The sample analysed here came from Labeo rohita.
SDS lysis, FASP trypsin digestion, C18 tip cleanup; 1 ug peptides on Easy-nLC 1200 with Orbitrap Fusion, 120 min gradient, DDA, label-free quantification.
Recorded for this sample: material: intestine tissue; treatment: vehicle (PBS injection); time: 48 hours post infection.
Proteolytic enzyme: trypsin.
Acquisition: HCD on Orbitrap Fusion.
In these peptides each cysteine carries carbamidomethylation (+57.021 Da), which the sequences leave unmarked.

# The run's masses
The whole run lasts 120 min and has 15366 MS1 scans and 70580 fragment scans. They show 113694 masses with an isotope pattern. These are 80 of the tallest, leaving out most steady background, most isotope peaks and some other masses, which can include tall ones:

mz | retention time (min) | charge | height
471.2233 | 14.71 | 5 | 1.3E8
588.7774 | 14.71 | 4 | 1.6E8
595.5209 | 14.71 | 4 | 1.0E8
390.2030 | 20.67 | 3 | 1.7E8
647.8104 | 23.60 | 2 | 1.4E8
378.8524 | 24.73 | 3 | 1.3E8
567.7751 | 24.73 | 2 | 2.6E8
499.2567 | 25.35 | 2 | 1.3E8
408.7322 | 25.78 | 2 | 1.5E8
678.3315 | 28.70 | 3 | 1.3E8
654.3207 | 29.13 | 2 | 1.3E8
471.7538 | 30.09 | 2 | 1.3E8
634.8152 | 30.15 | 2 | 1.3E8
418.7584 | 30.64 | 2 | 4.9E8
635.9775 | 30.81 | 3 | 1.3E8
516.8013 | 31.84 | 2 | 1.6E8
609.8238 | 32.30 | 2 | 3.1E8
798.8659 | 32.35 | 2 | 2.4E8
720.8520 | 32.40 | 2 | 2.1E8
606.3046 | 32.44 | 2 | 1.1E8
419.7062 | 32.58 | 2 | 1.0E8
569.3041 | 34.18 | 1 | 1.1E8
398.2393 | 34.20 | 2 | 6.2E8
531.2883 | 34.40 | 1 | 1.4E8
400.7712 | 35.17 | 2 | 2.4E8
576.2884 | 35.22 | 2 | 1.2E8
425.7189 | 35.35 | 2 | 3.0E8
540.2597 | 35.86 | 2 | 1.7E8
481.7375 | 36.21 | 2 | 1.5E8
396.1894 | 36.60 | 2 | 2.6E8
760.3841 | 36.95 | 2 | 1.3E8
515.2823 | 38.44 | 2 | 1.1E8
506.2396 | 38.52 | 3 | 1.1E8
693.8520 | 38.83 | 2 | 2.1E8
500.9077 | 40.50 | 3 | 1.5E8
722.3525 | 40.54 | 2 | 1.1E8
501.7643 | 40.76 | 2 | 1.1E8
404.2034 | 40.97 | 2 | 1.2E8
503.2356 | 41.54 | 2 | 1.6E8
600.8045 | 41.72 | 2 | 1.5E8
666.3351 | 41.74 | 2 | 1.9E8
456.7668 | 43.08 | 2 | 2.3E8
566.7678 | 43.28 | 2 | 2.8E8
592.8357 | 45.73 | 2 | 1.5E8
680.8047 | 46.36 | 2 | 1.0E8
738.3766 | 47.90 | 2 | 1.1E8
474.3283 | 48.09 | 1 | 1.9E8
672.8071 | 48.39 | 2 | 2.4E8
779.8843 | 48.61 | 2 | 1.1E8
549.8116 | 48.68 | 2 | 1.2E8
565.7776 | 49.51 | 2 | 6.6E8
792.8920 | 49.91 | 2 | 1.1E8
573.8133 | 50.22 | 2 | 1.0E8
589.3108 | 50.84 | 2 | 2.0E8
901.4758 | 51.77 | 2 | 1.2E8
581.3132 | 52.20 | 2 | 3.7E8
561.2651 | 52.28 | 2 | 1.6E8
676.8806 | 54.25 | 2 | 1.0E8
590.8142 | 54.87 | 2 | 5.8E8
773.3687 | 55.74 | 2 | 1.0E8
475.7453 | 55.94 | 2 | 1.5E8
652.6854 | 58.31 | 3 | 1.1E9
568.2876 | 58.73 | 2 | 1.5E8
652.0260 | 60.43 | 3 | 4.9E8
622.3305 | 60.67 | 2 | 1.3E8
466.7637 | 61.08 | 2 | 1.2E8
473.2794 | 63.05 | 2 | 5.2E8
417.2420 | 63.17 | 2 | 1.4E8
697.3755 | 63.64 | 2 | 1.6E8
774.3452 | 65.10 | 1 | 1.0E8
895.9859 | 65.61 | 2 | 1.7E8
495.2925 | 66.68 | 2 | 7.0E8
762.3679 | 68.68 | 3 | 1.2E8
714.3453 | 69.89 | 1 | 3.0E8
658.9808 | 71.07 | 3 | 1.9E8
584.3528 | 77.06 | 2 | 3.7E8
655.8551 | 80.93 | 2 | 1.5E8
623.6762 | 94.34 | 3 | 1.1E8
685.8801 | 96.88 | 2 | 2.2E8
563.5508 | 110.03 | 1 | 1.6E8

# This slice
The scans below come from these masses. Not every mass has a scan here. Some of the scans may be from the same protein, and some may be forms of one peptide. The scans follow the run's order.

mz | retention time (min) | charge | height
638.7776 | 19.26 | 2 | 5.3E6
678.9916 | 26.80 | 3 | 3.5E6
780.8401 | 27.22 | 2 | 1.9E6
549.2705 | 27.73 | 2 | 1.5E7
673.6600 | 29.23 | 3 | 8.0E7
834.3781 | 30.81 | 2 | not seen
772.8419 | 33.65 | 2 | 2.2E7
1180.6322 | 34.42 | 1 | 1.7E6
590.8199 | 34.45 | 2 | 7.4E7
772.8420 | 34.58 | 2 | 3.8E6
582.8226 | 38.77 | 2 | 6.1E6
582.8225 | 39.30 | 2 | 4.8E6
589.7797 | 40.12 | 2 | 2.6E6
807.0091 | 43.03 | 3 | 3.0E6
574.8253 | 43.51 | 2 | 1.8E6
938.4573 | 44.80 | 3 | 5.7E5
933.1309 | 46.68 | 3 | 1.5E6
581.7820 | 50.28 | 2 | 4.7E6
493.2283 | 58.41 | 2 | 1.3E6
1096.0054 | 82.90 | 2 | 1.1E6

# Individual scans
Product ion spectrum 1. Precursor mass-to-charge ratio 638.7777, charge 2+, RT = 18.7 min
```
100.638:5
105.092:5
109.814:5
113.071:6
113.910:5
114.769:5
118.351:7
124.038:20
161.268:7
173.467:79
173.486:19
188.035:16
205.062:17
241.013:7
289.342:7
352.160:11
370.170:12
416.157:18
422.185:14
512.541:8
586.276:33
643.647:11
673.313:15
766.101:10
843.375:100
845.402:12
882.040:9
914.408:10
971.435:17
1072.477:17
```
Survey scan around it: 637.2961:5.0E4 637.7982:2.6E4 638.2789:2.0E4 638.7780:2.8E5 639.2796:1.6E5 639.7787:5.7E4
Interpreted peaks: 843.375 is y9; 586.276 is y6; 416.157 is b5-H2O; 205.062 is b2; 1072.477 is y12; 971.435 is y11; 673.313 is y7; 422.185 is y9(2+); 370.170 is b5-CH4SO; 914.408 is y10
What it could be:
  GM(ox)TGAP(ox)GSP(ox)GPDGK - 0.35
  another sequence or form - 0.65

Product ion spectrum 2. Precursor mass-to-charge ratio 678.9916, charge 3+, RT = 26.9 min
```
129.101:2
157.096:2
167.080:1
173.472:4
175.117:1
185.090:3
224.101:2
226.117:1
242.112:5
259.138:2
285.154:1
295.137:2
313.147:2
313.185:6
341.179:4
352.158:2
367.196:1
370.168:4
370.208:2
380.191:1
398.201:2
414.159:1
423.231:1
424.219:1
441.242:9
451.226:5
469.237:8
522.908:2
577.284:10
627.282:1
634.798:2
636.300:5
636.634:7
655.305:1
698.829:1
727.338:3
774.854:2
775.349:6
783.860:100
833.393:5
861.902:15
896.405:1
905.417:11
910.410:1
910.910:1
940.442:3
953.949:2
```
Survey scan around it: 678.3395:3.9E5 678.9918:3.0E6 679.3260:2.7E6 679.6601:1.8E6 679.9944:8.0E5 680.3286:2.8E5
Interpreted peaks: 783.860 is y16(2+); 861.902 is y18(2+); 905.417 is y19(2+); 577.284 is y12(2+); 441.242 is a6; 469.237 is b6; 636.634 is y20(3+)+i; 775.349 is y16-NH3(2+); 833.393 is y17(2+); 636.300 is y20(3+); 451.226 is b6-H2O; 242.112 is GPS internal; 341.179 is PSGV internal; 370.168 is b5; 727.338 is y15(2+); 940.442 is y10; 185.090 is PS internal; 352.158 is b5-H2O; 224.101 is GPS-H2O internal; 157.096 is GV internal; 398.201 is VP(ox)GQ internal; 129.101 is GV-CO internal; 953.949 is y20(2+); 634.798 is y13(2+); 774.854 is b17(2+); 295.137 is b4-H2O; 313.147 is b4; 285.154 is a4; 896.405 is y19-H2O(2+); 627.282 is P(ox)GQDGR internal; 414.159 is P(ox)GQD internal; 175.117 is y1; 167.080 is PS-H2O internal; 698.829 is y14(2+); 226.117 is b3; 655.305 is y21(3+)
What it could be:
  AGPSGVP(ox)GQDGRP(ox)GP(ox)P(ox)GPAGSR - 0.35
  AGPSGVP(ox)GQDGRP(ox)GPP(ox)GP(ox)AGSR - 0.35
  another sequence or form - 0.30
These differ only in where the modification sits.

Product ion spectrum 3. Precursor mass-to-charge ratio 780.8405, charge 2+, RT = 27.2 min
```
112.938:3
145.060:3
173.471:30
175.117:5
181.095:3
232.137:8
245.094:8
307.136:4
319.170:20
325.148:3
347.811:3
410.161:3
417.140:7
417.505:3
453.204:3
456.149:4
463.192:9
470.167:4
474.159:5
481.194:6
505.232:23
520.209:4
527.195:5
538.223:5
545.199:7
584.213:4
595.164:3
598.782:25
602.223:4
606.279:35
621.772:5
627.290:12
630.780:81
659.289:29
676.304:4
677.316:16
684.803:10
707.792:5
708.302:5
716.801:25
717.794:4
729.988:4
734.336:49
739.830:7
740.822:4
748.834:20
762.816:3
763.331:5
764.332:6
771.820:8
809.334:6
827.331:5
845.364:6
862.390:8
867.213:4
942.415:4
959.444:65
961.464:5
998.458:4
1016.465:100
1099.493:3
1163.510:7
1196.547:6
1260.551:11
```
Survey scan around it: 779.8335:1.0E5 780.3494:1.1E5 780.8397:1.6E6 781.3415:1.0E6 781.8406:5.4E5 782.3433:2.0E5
Interpreted peaks: 1016.465 is y11; 630.780 is y13(2+); 959.444 is y10; 734.336 is y8; 606.279 is y6; 659.289 is y14(2+); 598.782 is y13-CH4SO(2+); 716.801 is y15(2+); 505.232 is y5; 319.170 is y3; 748.834 is parent-CH4SO(2+); 677.316 is y7; 627.290 is y14-CH4SO(2+); 1260.551 is y13; 684.803 is y15-CH4SO(2+); 771.820 is parent-H2O(2+); 245.094 is PM(ox) internal; 232.137 is y2; 862.390 is y9; 1163.510 is y12; 545.199 is b6; 417.140 is N(deam)GPM(ox) internal; 845.364 is y9-NH3; 1196.547 is y13-CH4SO; 621.772 is y13-H2O(2+); 763.331 is b9-CH4SO; 827.331 is b9; 175.117 is y1; 707.792 is y15-H2O(2+); 538.223 is b7-CH4SO; 584.213 is b7-H2O; 998.458 is y11-H2O; 602.223 is b7; 942.415 is y10-NH3; 145.060 is SG internal
What it could be:
  GAN(deam)GPM(ox)GPQGATGESGR - 0.95

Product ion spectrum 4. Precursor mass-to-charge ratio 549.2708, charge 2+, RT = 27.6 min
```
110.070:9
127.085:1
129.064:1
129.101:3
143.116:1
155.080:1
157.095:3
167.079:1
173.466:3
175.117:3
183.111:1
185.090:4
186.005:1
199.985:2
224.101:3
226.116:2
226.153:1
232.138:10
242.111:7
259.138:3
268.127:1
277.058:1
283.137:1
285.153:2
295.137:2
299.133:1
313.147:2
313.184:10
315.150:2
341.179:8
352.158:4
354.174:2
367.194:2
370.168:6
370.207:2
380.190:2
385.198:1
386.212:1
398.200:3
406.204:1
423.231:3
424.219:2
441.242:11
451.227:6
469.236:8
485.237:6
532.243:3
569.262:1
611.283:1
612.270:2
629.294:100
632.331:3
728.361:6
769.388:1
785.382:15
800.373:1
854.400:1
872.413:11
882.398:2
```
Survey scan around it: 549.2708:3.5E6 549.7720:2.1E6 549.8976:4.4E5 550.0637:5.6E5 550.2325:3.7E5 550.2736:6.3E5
Interpreted peaks: 629.294 is y6; 785.382 is y8; 441.242 is a6; 872.413 is y9; 232.138 is y2; 469.236 is b6; 341.179 is PSGV internal; 242.111 is GPS internal; 485.237 is y10(2+); 451.227 is b6-H2O; 370.168 is b5; 728.361 is y7; 185.090 is PS internal; 352.158 is b5-H2O; 157.095 is GV internal; 175.117 is y1; 224.101 is GPS-H2O internal; 129.101 is GV-CO internal; 532.243 is y5; 226.116 is b3; 612.270 is y6-NH3; 295.137 is b4-H2O; 315.150 is y6(2+); 285.153 is a4; 313.147 is b4; 167.079 is PS-H2O internal; 155.080 is GP internal; 611.283 is y6-H2O; 283.137 is PGQ internal; 854.400 is y9-H2O; 127.085 is GP-CO internal; 299.133 is GPSG internal; 129.064 is b2
What it could be:
  AGPSGVPGQDGR - 0.99

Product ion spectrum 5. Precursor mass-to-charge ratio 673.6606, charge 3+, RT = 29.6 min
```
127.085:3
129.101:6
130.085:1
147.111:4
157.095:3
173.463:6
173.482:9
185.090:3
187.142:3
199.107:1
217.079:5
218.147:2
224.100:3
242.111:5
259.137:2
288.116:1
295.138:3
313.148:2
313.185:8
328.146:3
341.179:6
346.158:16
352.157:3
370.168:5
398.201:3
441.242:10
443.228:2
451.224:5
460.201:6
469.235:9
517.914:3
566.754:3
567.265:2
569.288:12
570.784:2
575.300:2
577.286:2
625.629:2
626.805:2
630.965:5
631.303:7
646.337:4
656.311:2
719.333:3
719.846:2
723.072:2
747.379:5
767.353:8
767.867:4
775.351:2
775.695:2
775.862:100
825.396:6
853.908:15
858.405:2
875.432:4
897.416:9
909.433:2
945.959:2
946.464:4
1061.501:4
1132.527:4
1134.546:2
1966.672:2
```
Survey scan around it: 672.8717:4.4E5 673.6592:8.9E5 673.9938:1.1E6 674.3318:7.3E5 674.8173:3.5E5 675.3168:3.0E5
Interpreted peaks: 775.862 is y16(2+); 853.908 is y18(2+); 569.288 is y12(2+); 441.242 is a6; 469.235 is b6; 897.416 is y19(2+); 767.353 is b9; 631.303 is y20(3+)+i; 825.396 is y17(2+); 129.101 is GV-CO internal; 341.179 is PSGV internal; 242.111 is GPS internal; 451.224 is b6-H2O; 630.965 is y20(3+); 370.168 is b5; 946.464 is y20(2+)+i; 352.157 is b5-H2O; 224.100 is GPS-H2O internal; 157.095 is GV internal; 185.090 is PS internal; 295.138 is b4-H2O; 719.333 is y15(2+); 398.201 is VP(ox)GQ internal; 313.148 is b4; 945.959 is y20(2+); 626.805 is y13(2+)
What it could be:
  AGPSGVP(ox)GQDGRP(ox)GPP(ox)GPAGSR - 0.30
  another sequence or form - 0.70

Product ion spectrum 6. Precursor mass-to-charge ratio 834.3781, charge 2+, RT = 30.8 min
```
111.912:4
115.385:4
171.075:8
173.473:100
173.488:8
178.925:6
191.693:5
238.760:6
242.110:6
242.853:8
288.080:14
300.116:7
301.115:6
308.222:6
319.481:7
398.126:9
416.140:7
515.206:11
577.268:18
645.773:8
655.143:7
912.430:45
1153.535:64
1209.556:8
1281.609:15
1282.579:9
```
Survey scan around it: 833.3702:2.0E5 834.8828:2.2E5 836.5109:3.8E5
Interpreted peaks: 1153.535 is y13; 912.430 is y10; 577.268 is y13(2+); 1281.609 is y15; 288.080 is b3; 515.206 is b6; 171.075 is P(ox)G internal; 242.110 is GAP(ox) internal
What it could be:
  DGDVGAP(ox)GAP(ox)GP(ox)AGPAGEK - 0.20
  DGDVGAP(ox)GAP(ox)GPAGP(ox)AGEK - 0.20
  another sequence or form - 0.60
These differ only in where the modification sits.

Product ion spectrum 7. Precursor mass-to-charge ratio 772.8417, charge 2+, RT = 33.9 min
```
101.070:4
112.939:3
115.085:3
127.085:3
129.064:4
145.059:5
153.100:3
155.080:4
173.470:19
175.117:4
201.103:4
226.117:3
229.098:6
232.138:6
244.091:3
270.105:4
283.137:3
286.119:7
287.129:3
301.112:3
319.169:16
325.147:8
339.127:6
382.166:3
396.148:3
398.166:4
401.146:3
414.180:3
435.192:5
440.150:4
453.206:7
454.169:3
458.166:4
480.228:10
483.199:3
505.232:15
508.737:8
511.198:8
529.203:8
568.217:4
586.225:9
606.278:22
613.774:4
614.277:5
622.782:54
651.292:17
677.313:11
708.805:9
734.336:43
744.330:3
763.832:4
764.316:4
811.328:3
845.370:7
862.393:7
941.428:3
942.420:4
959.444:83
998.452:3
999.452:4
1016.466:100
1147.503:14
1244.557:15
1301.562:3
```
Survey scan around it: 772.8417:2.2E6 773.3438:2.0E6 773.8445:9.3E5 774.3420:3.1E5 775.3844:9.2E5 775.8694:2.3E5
Against scan 3, this peptide measures about 16.00 Da lighter. Shared peaks include scan 3's y3, y5, y6, y7, y8, y9, y10 and y11. Moved by the same mass: scan 3's b6 to 529.203, b7 to 586.225, b9 to 811.328, y12 to 1147.503, y13 to 1244.557.
Interpreted peaks: 1016.466 is y11; 959.444 is y10; 622.782 is y13(2+); 734.336 is y8; 606.278 is y6; 651.292 is y14(2+); 319.169 is y3; 1244.557 is y13; 505.232 is y5; 1147.503 is y12; 677.313 is y7; 480.228 is y10(2+); 586.225 is b7; 708.805 is y15(2+); 508.737 is y11(2+); 529.203 is b6; 286.119 is GPM internal; 862.393 is y9; 845.370 is y9-NH3; 229.098 is PM internal; 232.138 is y2; 614.277 is y13-H2O(2+)+i; 145.059 is SG internal; 270.105 is N(deam)GP internal; 398.166 is b5; 129.064 is b2; 201.103 is PM-CO internal; 764.316 is parent-NH3(2+); 175.117 is y1; 568.217 is b7-H2O; 613.774 is y13-H2O(2+); 942.420 is y10-NH3; 101.070 is a2; 763.832 is parent-H2O(2+); 155.080 is GP internal; 999.452 is y11-H2O+i; 301.112 is b4; 941.428 is y10-H2O; 244.091 is b3; 127.085 is GP-CO internal; 283.137 is GPQ internal; 998.452 is y11-H2O; 811.328 is b9; 226.117 is PQ internal; 401.146 is N(deam)GPM internal; 744.330 is y16(2+)
What it could be:
  GAN(deam)GPMGPQGATGESGR - 0.99

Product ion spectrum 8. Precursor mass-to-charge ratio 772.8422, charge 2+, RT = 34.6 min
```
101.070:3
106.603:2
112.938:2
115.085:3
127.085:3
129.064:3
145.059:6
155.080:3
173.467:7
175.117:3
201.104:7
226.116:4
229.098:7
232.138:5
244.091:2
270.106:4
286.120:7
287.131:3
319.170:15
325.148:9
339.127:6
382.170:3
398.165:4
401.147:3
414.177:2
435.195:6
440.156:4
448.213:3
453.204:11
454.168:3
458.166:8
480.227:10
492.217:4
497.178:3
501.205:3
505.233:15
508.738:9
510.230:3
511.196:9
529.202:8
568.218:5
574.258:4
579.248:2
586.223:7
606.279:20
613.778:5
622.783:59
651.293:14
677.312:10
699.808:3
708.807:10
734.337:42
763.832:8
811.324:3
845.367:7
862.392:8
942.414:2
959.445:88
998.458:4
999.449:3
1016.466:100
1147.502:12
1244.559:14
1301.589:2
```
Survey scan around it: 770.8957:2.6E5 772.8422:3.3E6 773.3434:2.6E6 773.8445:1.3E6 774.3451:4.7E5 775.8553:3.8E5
The same precursor as scan 7. The peaks in common include that scan's y10(2+), y11, y11(2+), y12, y13, y13(2+), y14(2+) and y15(2+).
Interpreted peaks: 1016.466 is y11; 959.445 is y10; 622.783 is y13(2+); 734.337 is y8; 606.279 is y6; 319.170 is y3; 505.233 is y5; 651.293 is y14(2+); 1244.559 is y13; 1147.502 is y12; 677.312 is y7; 708.807 is y15(2+); 480.227 is y10(2+); 508.738 is y11(2+); 511.196 is b6-H2O; 862.392 is y9; 529.202 is b6; 763.832 is parent-H2O(2+); 286.120 is GPM internal; 201.104 is PM-CO internal; 845.367 is y9-NH3; 229.098 is PM internal; 586.223 is b7; 145.059 is SG internal; 232.138 is y2; 568.218 is b7-H2O; 613.778 is y13-H2O(2+); 574.258 is y12(2+); 270.106 is N(deam)GP internal; 998.458 is y11-H2O; 398.165 is b5; 226.116 is PQ internal; 287.131 is GATG internal; 448.213 is y4; 101.070 is a2; 401.147 is N(deam)GPM internal; 127.085 is GP-CO internal; 155.080 is GP internal; 175.117 is y1; 501.205 is a6; 699.808 is y15-H2O(2+); 129.064 is b2; 999.449 is y11-NH3; 1301.589 is y14; 414.177 is MGPQ internal; 244.091 is b3; 942.414 is y10-NH3
What it could be:
  GAN(deam)GPMGPQGATGESGR - 0.99

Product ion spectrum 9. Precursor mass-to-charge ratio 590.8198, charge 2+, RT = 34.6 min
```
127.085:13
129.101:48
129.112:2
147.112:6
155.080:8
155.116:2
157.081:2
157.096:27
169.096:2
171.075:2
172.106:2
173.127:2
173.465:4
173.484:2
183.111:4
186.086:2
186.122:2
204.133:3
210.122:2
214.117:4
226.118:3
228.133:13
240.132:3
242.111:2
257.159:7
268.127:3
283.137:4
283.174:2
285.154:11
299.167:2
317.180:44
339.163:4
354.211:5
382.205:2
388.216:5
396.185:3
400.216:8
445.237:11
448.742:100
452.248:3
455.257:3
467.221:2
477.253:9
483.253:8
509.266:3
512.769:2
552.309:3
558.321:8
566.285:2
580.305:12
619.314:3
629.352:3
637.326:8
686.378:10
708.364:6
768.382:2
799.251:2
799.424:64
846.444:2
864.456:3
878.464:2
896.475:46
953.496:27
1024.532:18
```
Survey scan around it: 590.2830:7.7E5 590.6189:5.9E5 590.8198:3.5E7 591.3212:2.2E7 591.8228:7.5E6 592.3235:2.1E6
Interpreted peaks: 448.742 is y10(2+); 799.424 is y9; 129.101 is a2; 896.475 is y10; 317.180 is y3; 953.496 is y11; 157.096 is b2; 1024.532 is y12; 127.085 is GP-CO internal; 228.133 is b3; 445.237 is y5; 285.154 is b4; 686.378 is y8; 477.253 is y11(2+); 558.321 is y6; 400.216 is y9(2+); 155.080 is GP internal; 483.253 is P(ox)GALGA internal; 257.159 is a4; 147.112 is y1; 354.211 is a5; 388.216 is y4; 339.163 is AGPP(ox) internal; 204.133 is y2; 226.118 is AGP internal; 509.266 is PP(ox)GALG internal; 452.248 is PP(ox)GAL internal; 629.352 is y7; 864.456 is b11; 268.127 is GPP(ox) internal; 210.122 is b3-H2O; 299.167 is y3-H2O; 242.111 is P(ox)GA internal; 382.205 is b5; 512.769 is y12(2+); 846.444 is b11-H2O; 186.122 is y2-H2O; 171.075 is P(ox)G internal
What it could be:
  GVAGPP(ox)GALGAP(ox)GK - 0.90

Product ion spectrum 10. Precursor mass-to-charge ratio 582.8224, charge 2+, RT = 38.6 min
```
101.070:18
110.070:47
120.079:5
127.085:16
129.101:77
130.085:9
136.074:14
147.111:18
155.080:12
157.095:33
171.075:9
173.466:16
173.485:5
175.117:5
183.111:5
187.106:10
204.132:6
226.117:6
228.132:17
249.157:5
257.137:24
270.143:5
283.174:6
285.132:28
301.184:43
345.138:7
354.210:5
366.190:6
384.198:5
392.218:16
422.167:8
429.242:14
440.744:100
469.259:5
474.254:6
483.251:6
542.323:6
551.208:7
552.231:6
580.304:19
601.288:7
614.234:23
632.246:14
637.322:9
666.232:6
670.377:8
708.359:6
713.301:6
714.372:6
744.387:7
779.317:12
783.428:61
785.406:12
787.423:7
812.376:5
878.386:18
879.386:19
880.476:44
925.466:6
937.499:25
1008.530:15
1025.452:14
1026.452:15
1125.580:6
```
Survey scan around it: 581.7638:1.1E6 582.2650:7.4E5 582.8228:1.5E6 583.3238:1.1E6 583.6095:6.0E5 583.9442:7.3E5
Relative to scan 9, the neutral mass is about 15.99 Da lighter. Recurring here: scan 9's b2, b3, y1 and y2. Moved by the same mass: that scan's y3 to 301.184, y5 to 429.242, y6 to 542.323, y8 to 670.377, y9 to 783.428.
Interpreted peaks: 440.744 is y10(2+); 129.101 is a2; 783.428 is y9; 880.476 is y10; 301.184 is y3; 157.095 is b2; 937.499 is y11; 147.111 is y1; 228.132 is b3; 392.218 is y9(2+); 127.085 is GP-CO internal; 1008.530 is y12; 429.242 is y5; 155.080 is GP internal; 187.106 is y2-NH3; 171.075 is P(ox)G internal; 130.085 is y1-NH3; 670.377 is y8; 483.251 is P(ox)GALGA internal; 226.117 is AGP internal; 542.323 is y6; 204.132 is y2; 283.174 is y3-H2O; 469.259 is y11(2+); 354.210 is y4-H2O
What it could be:
  GVAGPP(ox)GALGAPGK - 0.90

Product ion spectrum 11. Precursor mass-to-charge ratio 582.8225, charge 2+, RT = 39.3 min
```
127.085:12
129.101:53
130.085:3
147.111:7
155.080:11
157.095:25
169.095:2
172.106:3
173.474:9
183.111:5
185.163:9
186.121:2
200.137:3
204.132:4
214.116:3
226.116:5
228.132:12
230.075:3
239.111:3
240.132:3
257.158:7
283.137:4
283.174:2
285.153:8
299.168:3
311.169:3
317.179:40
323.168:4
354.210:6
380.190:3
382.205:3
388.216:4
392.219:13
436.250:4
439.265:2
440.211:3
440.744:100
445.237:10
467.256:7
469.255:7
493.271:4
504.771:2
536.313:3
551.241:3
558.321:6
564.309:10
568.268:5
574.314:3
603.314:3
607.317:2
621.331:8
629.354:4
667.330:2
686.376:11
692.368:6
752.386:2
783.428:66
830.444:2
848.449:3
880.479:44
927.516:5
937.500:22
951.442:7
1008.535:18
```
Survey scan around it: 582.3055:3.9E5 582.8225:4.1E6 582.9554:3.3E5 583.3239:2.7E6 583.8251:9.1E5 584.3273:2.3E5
The same precursor as scan 10. A modification may sit on another residue here, which would move the fragments between the two sites. The peaks in common include scan 10's y2, y9, y9(2+), y10, y10(2+), y11, y11(2+) and y12.
Interpreted peaks: 440.744 is y10(2+); 783.428 is y9; 129.101 is a2; 880.479 is y10; 317.179 is y3; 157.095 is b2; 937.500 is y11; 1008.535 is y12; 392.219 is y9(2+); 127.085 is GP-CO internal; 228.132 is b3; 686.376 is y8; 155.080 is GP internal; 445.237 is y5; 285.153 is b4; 467.256 is PGALGA internal; 147.111 is y1; 257.158 is a4; 469.255 is y11(2+); 558.321 is y6; 354.210 is a5; 226.116 is AGP internal; 436.250 is PPGAL internal; 388.216 is y4; 204.132 is y2; 323.168 is AGPP internal; 629.354 is y7; 493.271 is PPGALG internal; 200.137 is a3; 299.168 is y3-H2O; 130.085 is y1-NH3; 848.449 is b11; 382.205 is b5; 504.771 is y12(2+); 607.317 is b8; 186.121 is y2-H2O; 830.444 is b11-H2O
What it could be:
  GVAGPPGALGAP(ox)GK - 0.90

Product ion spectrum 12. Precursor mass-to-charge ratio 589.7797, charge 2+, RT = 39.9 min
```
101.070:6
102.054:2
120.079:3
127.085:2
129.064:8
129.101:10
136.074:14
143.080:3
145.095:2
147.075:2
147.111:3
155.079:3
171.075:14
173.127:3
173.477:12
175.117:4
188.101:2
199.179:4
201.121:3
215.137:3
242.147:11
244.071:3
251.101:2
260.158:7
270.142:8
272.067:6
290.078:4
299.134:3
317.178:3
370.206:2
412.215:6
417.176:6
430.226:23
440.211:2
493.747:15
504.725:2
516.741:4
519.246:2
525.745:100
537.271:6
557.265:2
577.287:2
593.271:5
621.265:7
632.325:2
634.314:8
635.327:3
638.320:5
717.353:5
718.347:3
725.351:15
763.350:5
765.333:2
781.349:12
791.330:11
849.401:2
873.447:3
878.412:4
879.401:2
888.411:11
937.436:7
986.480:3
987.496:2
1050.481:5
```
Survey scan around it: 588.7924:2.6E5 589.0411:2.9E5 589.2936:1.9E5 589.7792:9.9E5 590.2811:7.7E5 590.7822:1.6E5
Interpreted peaks: 525.745 is y10(2+); 430.226 is y4; 493.747 is y10-CH4SO(2+); 171.075 is P(ox)G internal; 781.349 is y7; 242.147 is y2-H2O; 129.101 is y1-H2O; 270.142 is P(ox)GV internal; 634.314 is y6; 129.064 is b2; 937.436 is y9; 621.265 is P(ox)GVM(ox)GF internal; 260.158 is y2; 417.176 is P(ox)GVM(ox) internal; 412.215 is y4-H2O; 101.070 is a2; 717.353 is y7-CH4SO; 1050.481 is y10; 143.080 is P(ox)G-CO internal; 986.480 is y10-CH4SO; 317.178 is y3; 147.111 is y1; 299.134 is b4; 120.079 is imm F; 577.287 is y5
What it could be:
  GAP(ox)GVM(ox)GFP(ox)GP(ox)K - 0.75
  another sequence or form - 0.25

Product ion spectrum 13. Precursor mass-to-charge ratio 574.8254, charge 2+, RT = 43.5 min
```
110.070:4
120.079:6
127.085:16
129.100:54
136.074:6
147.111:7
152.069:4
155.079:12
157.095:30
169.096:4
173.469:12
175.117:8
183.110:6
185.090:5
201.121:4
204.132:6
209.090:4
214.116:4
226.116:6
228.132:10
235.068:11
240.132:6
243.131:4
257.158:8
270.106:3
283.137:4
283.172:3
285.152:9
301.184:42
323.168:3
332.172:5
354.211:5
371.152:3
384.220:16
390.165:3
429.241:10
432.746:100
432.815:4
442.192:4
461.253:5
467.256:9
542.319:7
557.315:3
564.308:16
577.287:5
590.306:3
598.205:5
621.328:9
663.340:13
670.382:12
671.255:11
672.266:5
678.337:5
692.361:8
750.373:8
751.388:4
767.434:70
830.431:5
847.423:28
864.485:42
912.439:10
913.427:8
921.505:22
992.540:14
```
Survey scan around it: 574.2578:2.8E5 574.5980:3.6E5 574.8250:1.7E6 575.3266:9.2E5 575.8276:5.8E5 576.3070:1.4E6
Relative to scan 10, this peptide measures about 15.99 Da lighter. The peaks in common include scan 10's b2, b3, y1, y2, y3, y5, y6 and y8. Moved by the same mass, divided by the ion's charge: scan 10's y9 to 767.434, y9(2+) to 384.220, y10 to 864.485, y10(2+) to 432.746, y11 to 921.505.
Interpreted peaks: 432.746 is y10(2+); 767.434 is y9; 129.100 is a2; 864.485 is y10; 301.184 is y3; 157.095 is b2; 921.505 is y11; 127.085 is GP-CO internal; 384.220 is y9(2+); 992.540 is y12; 670.382 is y8; 155.079 is GP internal; 228.132 is b3; 429.241 is y5; 285.152 is b4; 467.256 is PGALGA internal; 257.158 is a4; 147.111 is y1; 542.319 is y6; 204.132 is y2; 226.116 is AGP internal; 354.211 is y4-H2O; 461.253 is y11(2+); 283.137 is GAPG internal; 169.096 is AP internal; 283.172 is y3-H2O; 323.168 is AGPP internal
What it could be:
  GVAGPPGALGAPGK - 0.99

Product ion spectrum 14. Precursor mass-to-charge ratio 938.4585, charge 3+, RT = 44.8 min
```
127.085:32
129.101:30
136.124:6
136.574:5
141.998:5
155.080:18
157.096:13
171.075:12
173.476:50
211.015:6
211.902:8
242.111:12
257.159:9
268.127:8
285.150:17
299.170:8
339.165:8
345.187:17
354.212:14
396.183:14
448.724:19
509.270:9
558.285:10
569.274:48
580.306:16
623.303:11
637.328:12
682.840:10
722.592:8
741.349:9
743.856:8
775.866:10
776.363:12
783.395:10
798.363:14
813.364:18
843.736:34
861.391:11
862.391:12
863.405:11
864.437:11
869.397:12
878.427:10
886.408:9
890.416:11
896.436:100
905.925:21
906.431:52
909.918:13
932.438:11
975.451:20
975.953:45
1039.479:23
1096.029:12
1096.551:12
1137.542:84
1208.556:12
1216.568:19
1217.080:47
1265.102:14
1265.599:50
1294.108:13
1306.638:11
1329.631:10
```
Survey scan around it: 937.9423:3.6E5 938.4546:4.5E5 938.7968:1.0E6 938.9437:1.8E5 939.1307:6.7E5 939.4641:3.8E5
Interpreted peaks: 896.436 is y10; 1137.542 is y13; 1265.599 is y15; 569.274 is y13(2+); 1217.080 is y28(2+)+i; 975.953 is y22(2+)+i; 127.085 is GP-CO internal; 129.101 is a2; 1039.479 is y24(2+); 975.451 is y22(2+); 448.724 is y10(2+); 1216.568 is y28(2+); 155.080 is GP internal; 285.150 is b4; 1265.102 is y29(2+); 396.183 is P(ox)GPAG internal; 157.096 is b2; 909.918 is y21-H2O(2+); 1096.029 is y25(2+); 171.075 is P(ox)G internal; 242.111 is P(ox)GA internal; 1208.556 is y14; 623.303 is b8; 932.438 is parent-H2O(3+); 890.416 is y20(2+); 864.437 is b11; 878.427 is y10-H2O; 682.840 is y16(2+); 558.285 is y6; 783.395 is y9; 509.270 is PP(ox)GALG internal; 257.159 is a4; 886.408 is b21-H2O(2+); 299.170 is P(ox)GK internal; 268.127 is GPP(ox) internal; 339.165 is AGPP(ox) internal
What it could be:
  GVAGPP(ox)GALGAP(ox)GKDGDVGAP(ox)GAP(ox)GPAGPAGEK - 0.35
  another sequence or form - 0.65

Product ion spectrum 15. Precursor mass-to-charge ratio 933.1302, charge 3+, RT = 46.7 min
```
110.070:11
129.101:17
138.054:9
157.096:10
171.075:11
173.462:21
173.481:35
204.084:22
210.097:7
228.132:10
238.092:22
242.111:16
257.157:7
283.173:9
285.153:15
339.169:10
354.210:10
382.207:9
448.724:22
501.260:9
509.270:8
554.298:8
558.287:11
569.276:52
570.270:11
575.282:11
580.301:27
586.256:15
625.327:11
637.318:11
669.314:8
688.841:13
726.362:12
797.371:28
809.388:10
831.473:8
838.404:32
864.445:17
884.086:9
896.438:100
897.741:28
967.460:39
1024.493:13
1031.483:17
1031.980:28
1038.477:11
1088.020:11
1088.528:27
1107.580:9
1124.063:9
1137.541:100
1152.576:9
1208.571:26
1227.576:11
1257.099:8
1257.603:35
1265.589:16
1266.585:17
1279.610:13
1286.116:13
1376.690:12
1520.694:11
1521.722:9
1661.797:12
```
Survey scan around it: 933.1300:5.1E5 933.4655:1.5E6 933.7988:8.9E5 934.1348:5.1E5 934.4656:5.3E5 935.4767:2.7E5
Interpreted peaks: 896.438 is y10; 1137.541 is y13; 569.276 is y13(2+); 967.460 is y22(2+); 1031.980 is y24(2+)+i; 1088.528 is y25(2+)+i; 1208.571 is y14; 448.724 is y10(2+); 129.101 is a2; 1266.585 is y15+i; 1031.483 is y24(2+); 864.445 is b11; 1265.589 is y15; 242.111 is P(ox)GA internal; 285.153 is b4; 1024.493 is y12; 726.362 is y8; 171.075 is P(ox)G internal; 558.287 is y6; 1088.020 is y25(2+); 157.096 is b2; 228.132 is b3; 354.210 is a5; 283.173 is PGK internal; 501.260 is y5; 382.207 is b5; 1257.099 is y29(2+); 509.270 is PP(ox)GALG internal; 257.157 is a4
What it could be:
  GVAGPP(ox)GALGAPGKDGDVGAP(ox)GAP(ox)GPAGPAGEK - 0.35
  another sequence or form - 0.65

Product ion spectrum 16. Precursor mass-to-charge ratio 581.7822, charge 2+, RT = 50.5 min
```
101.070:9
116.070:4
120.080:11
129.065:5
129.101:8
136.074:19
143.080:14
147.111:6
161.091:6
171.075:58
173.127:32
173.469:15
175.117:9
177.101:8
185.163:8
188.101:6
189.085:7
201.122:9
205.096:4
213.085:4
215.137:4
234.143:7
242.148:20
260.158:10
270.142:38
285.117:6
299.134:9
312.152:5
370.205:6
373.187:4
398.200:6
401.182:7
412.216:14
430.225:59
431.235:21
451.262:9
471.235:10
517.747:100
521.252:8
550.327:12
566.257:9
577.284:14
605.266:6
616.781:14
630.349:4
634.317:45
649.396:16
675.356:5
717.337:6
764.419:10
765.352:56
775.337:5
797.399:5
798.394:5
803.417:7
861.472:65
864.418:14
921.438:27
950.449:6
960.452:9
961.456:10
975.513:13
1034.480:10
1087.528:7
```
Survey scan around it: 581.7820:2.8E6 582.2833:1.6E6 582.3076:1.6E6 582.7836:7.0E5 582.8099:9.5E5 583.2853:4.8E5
Interpreted peaks: 517.747 is y10(2+); 430.225 is y4; 765.352 is y7; 634.317 is y6; 270.142 is P(ox)GV internal; 921.438 is y9; 242.148 is y2-H2O; 412.216 is y4-H2O; 864.418 is y8; 577.284 is y5; 120.080 is imm F; 260.158 is y2; 1034.480 is y10; 101.070 is a2; 299.134 is b4; 129.101 is y1-H2O; 401.182 is P(ox)GVM internal; 147.111 is y1; 398.200 is b5; 605.266 is P(ox)GVMGF internal; 370.205 is a5; 129.065 is b2
What it could be:
  GAP(ox)GVMGFP(ox)GP(ox)K - 0.75
  another sequence or form - 0.25

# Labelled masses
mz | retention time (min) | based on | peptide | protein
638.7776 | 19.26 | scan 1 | GM(ox)TGAP(ox)GSP(ox)GPDGK (only a guess) | Collagen alpha-1(I) chain (A0ABQ8M7K3), if the peptide is right
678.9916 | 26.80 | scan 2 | AGPSGVP(ox)GQDGRP(ox)GP(ox)P(ox)GPAGSR (only a guess) | Collagen alpha-1(I) chain (A0ABQ8M7K3), if the peptide is right
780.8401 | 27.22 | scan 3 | GAN(deam)GPM(ox)GPQGATGESGR | Collagen alpha-1(I) chain (A0ABQ8M7K3)
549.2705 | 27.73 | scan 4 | AGPSGVPGQDGR | Collagen alpha-1(I) chain (A0ABQ8M7K3)
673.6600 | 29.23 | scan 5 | AGPSGVP(ox)GQDGRP(ox)GPP(ox)GPAGSR (only a guess) | Collagen alpha-1(I) chain (A0ABQ8M7K3), if the peptide is right
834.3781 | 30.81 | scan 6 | DGDVGAP(ox)GAP(ox)GP(ox)AGPAGEK (only a guess) | Collagen alpha-1(I) chain (A0ABQ8M7K3), if the peptide is right
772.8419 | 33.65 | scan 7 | GAN(deam)GPMGPQGATGESGR | Collagen alpha-1(I) chain (A0ABQ8M7K3)
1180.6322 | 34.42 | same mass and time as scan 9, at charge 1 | GVAGPP(ox)GALGAP(ox)GK | Collagen alpha-1(I) chain (A0ABQ8M7K3)
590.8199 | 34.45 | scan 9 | GVAGPP(ox)GALGAP(ox)GK | Collagen alpha-1(I) chain (A0ABQ8M7K3)
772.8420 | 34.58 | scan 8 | GAN(deam)GPMGPQGATGESGR | Collagen alpha-1(I) chain (A0ABQ8M7K3)
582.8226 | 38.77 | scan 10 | GVAGPP(ox)GALGAPGK | Collagen alpha-1(I) chain (A0ABQ8M7K3)
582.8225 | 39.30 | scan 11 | GVAGPPGALGAP(ox)GK | Collagen alpha-1(I) chain (A0ABQ8M7K3)
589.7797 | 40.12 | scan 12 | GAP(ox)GVM(ox)GFP(ox)GP(ox)K (uncertain) | Collagen alpha-1(I) chain (A0ABQ8M7K3), if the peptide is right
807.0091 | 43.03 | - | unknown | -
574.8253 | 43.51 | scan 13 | GVAGPPGALGAPGK | Collagen alpha-1(I) chain (A0ABQ8M7K3)
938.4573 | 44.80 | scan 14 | GVAGPP(ox)GALGAP(ox)GKDGDVGAP(ox)GAP(ox)GPAGPAGEK (only a guess) | Collagen alpha-1(I) chain (A0ABQ8M7K3), if the peptide is right
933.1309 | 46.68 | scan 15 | GVAGPP(ox)GALGAPGKDGDVGAP(ox)GAP(ox)GPAGPAGEK (only a guess) | Collagen alpha-1(I) chain (A0ABQ8M7K3), if the peptide is right
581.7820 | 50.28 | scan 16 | GAP(ox)GVMGFP(ox)GP(ox)K (uncertain) | Collagen alpha-1(I) chain (A0ABQ8M7K3), if the peptide is right
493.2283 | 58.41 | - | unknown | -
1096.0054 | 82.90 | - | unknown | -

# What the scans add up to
- Scans 3, 4, 7, 8, 9, 10, 11 and 13: 3 peptides of Collagen alpha-1(I) chain (H4Q32_017025, A0ABQ8M7K3). These scans cover residues 493-509, 534-545 and 580-593 of its 1468 residues. Scans 1, 2, 5, 6, 12, 14, 15 and 16 may belong here too.